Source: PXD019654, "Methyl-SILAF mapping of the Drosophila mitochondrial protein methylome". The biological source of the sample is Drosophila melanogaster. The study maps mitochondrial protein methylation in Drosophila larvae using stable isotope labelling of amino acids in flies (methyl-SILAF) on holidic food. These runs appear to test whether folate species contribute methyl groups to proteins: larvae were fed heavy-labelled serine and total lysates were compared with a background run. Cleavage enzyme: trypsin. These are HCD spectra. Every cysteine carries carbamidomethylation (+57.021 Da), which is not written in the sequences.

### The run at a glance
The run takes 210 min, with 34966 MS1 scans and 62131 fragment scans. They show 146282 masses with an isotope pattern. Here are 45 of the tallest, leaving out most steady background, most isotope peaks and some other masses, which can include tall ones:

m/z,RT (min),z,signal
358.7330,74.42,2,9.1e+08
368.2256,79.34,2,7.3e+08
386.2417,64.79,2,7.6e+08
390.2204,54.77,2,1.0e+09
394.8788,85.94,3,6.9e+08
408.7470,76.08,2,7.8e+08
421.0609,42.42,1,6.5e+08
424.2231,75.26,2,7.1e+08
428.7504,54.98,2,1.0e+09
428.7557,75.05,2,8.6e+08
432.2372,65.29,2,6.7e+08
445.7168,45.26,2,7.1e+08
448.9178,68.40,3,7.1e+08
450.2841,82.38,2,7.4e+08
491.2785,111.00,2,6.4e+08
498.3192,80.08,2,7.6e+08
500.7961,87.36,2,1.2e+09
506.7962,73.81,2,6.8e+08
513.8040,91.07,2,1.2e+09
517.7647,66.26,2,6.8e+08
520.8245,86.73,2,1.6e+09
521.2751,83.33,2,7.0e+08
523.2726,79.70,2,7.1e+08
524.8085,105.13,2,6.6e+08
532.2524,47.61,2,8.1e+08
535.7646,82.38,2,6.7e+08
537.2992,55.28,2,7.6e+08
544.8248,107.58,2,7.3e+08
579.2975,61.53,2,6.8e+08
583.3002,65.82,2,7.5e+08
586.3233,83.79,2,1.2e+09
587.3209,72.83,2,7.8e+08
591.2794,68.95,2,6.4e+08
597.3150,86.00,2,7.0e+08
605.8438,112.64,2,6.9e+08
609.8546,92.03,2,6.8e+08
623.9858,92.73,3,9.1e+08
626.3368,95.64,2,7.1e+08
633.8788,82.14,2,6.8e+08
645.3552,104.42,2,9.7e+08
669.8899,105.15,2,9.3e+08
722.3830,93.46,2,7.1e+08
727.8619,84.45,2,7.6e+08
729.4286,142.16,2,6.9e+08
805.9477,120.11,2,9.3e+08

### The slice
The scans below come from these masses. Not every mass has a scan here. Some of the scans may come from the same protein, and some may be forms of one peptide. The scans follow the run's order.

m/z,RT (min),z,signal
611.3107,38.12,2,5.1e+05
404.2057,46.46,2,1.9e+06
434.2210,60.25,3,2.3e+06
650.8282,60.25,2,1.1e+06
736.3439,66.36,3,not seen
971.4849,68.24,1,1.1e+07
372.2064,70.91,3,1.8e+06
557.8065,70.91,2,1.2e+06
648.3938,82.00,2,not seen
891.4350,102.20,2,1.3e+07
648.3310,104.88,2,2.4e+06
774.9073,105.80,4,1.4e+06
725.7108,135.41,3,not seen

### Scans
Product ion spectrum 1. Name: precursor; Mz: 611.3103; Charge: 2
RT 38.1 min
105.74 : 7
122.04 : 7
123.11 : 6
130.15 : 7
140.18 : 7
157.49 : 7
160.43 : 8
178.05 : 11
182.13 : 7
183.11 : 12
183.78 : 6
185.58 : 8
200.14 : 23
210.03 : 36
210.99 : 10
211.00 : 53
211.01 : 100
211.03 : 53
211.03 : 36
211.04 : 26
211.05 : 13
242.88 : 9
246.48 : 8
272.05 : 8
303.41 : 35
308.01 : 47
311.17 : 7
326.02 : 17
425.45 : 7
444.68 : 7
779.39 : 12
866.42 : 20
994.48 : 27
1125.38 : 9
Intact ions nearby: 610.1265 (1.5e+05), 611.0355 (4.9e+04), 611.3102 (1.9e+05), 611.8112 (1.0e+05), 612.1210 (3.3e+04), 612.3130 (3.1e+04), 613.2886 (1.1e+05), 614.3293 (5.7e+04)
Assignment: no reliable match

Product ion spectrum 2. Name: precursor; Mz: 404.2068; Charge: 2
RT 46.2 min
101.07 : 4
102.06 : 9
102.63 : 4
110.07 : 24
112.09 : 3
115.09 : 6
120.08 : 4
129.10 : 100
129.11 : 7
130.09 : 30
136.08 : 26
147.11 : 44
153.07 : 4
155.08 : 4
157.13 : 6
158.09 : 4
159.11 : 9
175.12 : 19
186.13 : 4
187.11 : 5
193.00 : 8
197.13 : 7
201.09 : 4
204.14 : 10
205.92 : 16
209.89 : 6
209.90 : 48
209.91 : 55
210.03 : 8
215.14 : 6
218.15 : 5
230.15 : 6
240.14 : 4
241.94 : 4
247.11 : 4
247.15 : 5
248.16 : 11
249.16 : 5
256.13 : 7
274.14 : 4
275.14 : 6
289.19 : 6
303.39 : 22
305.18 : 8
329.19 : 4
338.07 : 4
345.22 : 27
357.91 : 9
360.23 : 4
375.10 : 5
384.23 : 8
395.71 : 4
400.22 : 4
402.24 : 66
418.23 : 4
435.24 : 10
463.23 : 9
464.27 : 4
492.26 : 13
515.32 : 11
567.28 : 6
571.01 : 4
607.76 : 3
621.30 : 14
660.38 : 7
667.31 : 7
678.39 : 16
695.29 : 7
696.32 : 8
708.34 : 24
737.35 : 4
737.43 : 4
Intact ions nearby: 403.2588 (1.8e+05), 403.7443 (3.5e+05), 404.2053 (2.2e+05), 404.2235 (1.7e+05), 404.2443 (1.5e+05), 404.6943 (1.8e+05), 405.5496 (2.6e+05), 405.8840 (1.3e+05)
Assignment: VSEYGPR
Reliability: fairly confident, 90%
Competing matches: n/a
Protein: RE71283p (CG13390-RA, Q8SXX3)
Assignments: imm(Y) at 136.08; y6 at 708.34; y1 at 175.12; y5 at 621.30; y4 at 492.26; a2 at 159.11; imm(E) at 102.06; b2 at 187.11; y3 at 329.19; y1-NH3 at 158.09; imm(R-NH3) at 112.09

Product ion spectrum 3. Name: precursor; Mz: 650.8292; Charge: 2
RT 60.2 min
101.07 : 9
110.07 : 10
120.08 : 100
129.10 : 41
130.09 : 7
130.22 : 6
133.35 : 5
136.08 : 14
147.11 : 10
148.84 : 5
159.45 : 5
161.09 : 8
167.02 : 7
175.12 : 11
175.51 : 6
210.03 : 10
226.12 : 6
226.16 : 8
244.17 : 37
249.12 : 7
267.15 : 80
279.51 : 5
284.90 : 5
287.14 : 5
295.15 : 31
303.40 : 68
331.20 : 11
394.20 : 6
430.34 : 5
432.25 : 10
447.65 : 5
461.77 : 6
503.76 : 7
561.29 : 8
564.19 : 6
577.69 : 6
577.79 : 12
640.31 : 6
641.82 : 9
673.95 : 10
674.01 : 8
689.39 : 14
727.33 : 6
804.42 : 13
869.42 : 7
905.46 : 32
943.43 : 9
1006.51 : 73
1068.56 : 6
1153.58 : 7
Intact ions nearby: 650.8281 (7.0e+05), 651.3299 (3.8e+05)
Assignment: FFTTDKETSPK
Reliability: confident, 99%
Competing matches: n/a
Protein: RE71283p (CG13390-RA, Q8SXX3)
Assignments: imm(F) at 120.08; a2 at 267.15; y9 at 1006.51; y1-H2O at 129.10; y2 at 244.17; y8 at 905.46; b2 at 295.15; y6 at 689.39; y7 at 804.42; y3 at 331.20; y1 at 147.11; y4 at 432.25; p-H2O^2+ at 641.82; y5 at 561.29; y2-H2O at 226.16; y1-NH3 at 130.09; y10 at 1153.58; internal-FT at 249.12; y9^2+ at 503.76

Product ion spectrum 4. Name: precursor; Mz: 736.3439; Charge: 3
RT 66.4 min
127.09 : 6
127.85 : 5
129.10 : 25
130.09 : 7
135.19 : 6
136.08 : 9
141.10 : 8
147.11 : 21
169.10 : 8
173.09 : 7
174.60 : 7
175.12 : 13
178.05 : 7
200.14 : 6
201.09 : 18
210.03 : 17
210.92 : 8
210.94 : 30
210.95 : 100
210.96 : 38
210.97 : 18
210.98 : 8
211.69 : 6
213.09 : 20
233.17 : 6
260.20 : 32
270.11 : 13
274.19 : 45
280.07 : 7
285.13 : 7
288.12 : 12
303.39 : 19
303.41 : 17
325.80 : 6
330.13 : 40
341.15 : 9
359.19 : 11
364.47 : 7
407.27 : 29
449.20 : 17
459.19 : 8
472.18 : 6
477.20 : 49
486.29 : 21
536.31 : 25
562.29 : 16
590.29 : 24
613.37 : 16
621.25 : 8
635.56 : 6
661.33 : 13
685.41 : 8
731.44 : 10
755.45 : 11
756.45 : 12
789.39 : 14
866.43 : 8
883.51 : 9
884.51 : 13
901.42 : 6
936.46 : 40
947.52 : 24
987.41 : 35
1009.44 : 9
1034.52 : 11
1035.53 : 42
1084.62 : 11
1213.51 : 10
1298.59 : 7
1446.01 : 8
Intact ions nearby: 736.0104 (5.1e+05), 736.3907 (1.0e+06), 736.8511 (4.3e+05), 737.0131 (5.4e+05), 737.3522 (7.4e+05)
Assignment: AGPDGGDGGHGGHVVFQASNDVR picked at isotope +1
Reliability: fairly confident, 90%
Competing matches: n/a
Protein: RE71283p (CG13390-RA, Q8SXX3)
Assignments: y2 at 274.19; y9 at 1035.53; y8 at 936.46; y5 at 590.29; y7 at 789.39; y6 at 661.33; y1 at 175.12; b4 at 341.15

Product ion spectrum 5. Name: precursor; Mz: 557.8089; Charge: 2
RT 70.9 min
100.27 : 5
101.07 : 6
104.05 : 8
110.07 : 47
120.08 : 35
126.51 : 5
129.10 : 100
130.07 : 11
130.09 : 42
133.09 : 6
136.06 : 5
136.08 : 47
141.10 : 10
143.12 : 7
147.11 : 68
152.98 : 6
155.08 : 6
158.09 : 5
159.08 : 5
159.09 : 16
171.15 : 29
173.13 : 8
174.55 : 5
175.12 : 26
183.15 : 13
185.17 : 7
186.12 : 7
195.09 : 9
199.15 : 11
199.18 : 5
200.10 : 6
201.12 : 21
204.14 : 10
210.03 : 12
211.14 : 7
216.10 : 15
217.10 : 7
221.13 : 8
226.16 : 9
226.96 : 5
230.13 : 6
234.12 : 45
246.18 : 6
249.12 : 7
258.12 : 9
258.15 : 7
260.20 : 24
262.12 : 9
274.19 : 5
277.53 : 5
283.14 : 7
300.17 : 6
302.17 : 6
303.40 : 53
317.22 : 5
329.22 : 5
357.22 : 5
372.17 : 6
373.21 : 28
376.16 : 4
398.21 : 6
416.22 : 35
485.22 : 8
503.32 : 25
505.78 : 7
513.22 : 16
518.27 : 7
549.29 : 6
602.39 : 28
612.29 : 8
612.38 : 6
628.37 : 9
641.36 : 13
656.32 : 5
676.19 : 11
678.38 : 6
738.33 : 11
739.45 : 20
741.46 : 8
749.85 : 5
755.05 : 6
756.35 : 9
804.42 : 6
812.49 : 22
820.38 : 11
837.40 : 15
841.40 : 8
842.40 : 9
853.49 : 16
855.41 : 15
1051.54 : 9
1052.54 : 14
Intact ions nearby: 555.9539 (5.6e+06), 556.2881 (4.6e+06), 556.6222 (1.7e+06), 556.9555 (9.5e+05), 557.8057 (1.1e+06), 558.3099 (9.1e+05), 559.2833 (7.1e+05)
Assignment: NFNHVGSVLK
Reliability: confident, 99%
Competing matches: n/a
Protein: RE71283p (CG13390-RA, Q8SXX3)
Assignments: y1-H2O at 129.10; y1 at 147.11; imm(H) at 110.07; a2 at 234.12; y1-NH3 at 130.09; imm(F) at 120.08; y6 at 602.39; y5 at 503.32; y2 at 260.20; y7 at 739.45; y8 at 853.49; b4 at 513.22; b8-H2O at 837.40; b8 at 855.41; b7-H2O at 738.33; b2 at 262.12; b7 at 756.35; b5 at 612.29; a4 at 485.22; p-NH3^2+ at 549.29; internal-GSVL at 357.22; b3 at 376.16

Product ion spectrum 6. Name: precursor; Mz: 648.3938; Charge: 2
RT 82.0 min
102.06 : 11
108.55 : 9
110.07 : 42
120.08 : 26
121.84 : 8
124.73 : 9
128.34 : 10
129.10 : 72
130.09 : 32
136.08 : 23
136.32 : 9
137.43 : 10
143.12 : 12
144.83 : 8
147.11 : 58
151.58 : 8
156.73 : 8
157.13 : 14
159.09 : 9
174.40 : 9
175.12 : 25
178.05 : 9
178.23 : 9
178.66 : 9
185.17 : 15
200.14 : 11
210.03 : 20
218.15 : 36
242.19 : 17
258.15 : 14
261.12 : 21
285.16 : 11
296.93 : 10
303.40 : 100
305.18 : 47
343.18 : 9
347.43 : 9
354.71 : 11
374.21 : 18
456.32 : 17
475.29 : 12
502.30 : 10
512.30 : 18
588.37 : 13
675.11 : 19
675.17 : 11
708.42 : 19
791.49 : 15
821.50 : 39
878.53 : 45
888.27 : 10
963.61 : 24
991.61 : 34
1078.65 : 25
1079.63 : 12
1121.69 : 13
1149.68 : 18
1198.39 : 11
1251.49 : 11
Assignment: RLQNPVLGISAK
Reliability: confident, 99%
Competing matches: n/a
Protein: RE71283p (CG13390-RA, Q8SXX3)
Assignments: y1-H2O at 129.10; y1 at 147.11; y3 at 305.18; b8 at 878.53; b7 at 821.50; y2 at 218.15; b9 at 991.61; y1-NH3 at 130.09; b10 at 1078.65; a9 at 963.61; b6 at 708.42; b11 at 1149.68; b4 at 512.30; internal-GIS at 258.15; a11 at 1121.69; y6 at 588.37; y5 at 475.29; y2-H2O at 200.14; b6^2+ at 354.71

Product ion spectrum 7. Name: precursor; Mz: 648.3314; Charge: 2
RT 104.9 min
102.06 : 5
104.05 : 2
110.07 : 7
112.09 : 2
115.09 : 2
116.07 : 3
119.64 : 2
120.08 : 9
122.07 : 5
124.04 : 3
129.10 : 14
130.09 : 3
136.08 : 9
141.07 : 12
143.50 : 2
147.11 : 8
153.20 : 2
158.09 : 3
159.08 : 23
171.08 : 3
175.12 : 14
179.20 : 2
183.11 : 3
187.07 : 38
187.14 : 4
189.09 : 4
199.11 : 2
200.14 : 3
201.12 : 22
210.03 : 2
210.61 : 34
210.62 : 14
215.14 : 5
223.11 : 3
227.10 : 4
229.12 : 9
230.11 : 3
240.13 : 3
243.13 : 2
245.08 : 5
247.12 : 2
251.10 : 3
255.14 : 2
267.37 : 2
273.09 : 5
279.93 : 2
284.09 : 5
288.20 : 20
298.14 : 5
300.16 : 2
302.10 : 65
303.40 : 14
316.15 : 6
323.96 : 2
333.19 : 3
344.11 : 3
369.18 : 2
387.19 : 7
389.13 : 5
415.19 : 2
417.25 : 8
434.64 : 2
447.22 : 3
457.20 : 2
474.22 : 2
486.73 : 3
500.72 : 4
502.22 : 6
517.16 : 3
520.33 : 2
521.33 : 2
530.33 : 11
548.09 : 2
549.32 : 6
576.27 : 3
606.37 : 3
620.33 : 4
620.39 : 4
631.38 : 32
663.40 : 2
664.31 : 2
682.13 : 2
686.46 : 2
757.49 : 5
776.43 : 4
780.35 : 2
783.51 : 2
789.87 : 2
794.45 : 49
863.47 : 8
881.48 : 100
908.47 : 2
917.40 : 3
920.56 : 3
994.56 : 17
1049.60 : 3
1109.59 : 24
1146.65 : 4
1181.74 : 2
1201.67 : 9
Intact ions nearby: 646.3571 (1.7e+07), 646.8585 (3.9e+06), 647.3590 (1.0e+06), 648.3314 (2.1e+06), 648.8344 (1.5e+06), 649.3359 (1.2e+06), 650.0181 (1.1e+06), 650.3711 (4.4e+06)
Assignment: GEDLSYTLELR
Reliability: confident, 99%
Competing matches: n/a
Protein: RE71283p (CG13390-RA, Q8SXX3)
Assignments: y7 at 881.48; b3 at 302.10; y6 at 794.45; b2 at 187.07; y5 at 631.38; y9 at 1109.59; a2 at 159.08; internal-LS at 201.12; y2 at 288.20; y8 at 994.56; y1 at 175.12; y4 at 530.33; internal-DL at 229.12; imm(Y) at 136.08; y3 at 417.25; y7-H2O at 863.47; a4 at 387.19; internal-DLS at 316.15; b5 at 502.22; b3-H2O at 284.09; internal-ED at 245.08; imm(E) at 102.06; internal-DLS-H2O at 298.14; internal-TL at 215.14; internal-TL-CO at 187.14; y6-H2O at 776.43; internal-SY at 251.10; y1-NH3 at 158.09; internal-LS-H2O at 183.11; internal-SY-CO at 223.11; b4 at 415.19; imm(R-NH3) at 112.09; internal-LE at 243.13

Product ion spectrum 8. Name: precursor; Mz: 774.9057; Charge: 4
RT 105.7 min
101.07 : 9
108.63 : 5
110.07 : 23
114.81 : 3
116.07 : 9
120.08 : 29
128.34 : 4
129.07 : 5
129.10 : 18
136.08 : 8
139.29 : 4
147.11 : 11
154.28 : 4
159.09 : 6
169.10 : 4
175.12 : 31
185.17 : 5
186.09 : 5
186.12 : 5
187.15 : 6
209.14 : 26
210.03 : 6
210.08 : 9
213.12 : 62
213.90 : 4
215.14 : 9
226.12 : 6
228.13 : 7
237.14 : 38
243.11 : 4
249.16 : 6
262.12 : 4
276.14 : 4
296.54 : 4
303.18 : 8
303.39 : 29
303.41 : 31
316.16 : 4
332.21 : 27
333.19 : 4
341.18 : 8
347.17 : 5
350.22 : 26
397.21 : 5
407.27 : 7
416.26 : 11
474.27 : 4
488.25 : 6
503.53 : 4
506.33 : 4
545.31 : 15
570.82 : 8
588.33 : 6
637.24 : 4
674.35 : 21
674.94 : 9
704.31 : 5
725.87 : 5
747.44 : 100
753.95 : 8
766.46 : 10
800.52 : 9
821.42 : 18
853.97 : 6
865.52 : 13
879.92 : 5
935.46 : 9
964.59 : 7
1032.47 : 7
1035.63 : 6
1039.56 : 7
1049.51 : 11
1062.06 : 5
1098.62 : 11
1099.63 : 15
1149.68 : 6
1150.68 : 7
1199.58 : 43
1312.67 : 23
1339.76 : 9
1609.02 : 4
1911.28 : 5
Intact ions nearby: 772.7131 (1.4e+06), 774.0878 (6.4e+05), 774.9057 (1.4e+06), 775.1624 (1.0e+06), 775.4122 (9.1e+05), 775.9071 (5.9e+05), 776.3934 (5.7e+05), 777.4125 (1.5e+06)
Assignment: LASRPQLVVANKLDVEEGQNNFEELQR
Reliability: fairly confident, 90%
Competing matches: n/a
Protein: RE71283p (CG13390-RA, Q8SXX3)
Assignments: y1 at 175.12; imm(F) at 120.08; y5 at 674.35; y6 at 821.42; y4 at 545.31; b8 at 865.52; y3 at 416.26; y8 at 1049.51; b7 at 766.46; y7 at 935.46; imm(Q) at 101.07; y2 at 303.18; b9 at 964.59; b11 isotope at 1150.68; y8-NH3 at 1032.47; b11 at 1149.68; b10 at 1035.63

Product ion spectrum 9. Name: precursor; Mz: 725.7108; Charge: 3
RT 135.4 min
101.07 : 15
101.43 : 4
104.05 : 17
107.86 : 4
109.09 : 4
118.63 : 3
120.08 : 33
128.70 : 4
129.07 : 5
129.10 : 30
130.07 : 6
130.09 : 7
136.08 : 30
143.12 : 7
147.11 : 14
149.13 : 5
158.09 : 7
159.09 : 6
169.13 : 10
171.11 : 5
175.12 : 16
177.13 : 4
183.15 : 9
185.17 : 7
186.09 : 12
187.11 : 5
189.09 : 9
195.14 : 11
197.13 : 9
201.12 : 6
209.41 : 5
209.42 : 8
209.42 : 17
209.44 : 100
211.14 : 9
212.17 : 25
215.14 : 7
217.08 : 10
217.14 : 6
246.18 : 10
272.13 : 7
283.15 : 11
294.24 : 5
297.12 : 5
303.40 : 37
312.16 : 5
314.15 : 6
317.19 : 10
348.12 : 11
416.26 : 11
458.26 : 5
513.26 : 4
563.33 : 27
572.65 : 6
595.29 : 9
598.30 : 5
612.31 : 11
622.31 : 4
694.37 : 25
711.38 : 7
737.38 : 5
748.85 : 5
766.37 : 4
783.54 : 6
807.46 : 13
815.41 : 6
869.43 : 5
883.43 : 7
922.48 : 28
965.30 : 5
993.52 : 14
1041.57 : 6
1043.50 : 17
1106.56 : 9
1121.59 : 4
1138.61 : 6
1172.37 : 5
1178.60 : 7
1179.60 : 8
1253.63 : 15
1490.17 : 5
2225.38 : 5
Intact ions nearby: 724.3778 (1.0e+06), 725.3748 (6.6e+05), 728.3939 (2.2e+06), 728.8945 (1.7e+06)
Assignment: NAQGQIVGDLGQADLMFVAAR picked at isotope +1
Reliability: confident, 99%
Competing matches: n/a
Protein: RE71283p (CG13390-RA, Q8SXX3)
Assignments: imm(F) at 120.08; y8 at 922.48; y5 at 563.33; y6 at 694.37; imm(M) at 104.05; y1 at 175.12; imm(Q) at 101.07; y9 at 993.52; y7 at 807.46; b2 at 186.09; y4 at 416.26; b6 at 612.31; y3 at 317.19; b6-NH3 at 595.29; y11 isotope at 1179.60; b9 at 883.43; b7 at 711.38; internal-VGD at 272.13; a2 at 158.09; y11 at 1178.60; b3 at 314.15; b3-NH3 at 297.12; y10 at 1121.59

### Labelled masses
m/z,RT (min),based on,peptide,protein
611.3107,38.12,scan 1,not assigned,-
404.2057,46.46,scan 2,VSEYGPR,RE71283p (Q8SXX3)
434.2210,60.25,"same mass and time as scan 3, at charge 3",FFTTDKETSPK,RE71283p (Q8SXX3)
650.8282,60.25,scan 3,FFTTDKETSPK,RE71283p (Q8SXX3)
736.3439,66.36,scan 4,AGPDGGDGGHGGHVVFQASNDVR picked at isotope +1,RE71283p (Q8SXX3)
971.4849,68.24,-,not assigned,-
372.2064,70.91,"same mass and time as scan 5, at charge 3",NFNHVGSVLK,RE71283p (Q8SXX3)
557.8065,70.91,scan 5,NFNHVGSVLK,RE71283p (Q8SXX3)
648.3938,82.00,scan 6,RLQNPVLGISAK,RE71283p (Q8SXX3)
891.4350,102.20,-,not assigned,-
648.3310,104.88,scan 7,GEDLSYTLELR,RE71283p (Q8SXX3)
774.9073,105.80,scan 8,LASRPQLVVANKLDVEEGQNNFEELQR,RE71283p (Q8SXX3)
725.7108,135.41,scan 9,NAQGQIVGDLGQADLMFVAAR picked at isotope +1,RE71283p (Q8SXX3)

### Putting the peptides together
- Scans 2, 3, 4, 5, 6, 7, 8 and 9: 8 peptides of RE71283p (CG13390-RA, Q8SXX3). These scans cover residues 82-114, 146-166, 176-204 and 317-355 of its 382 residues.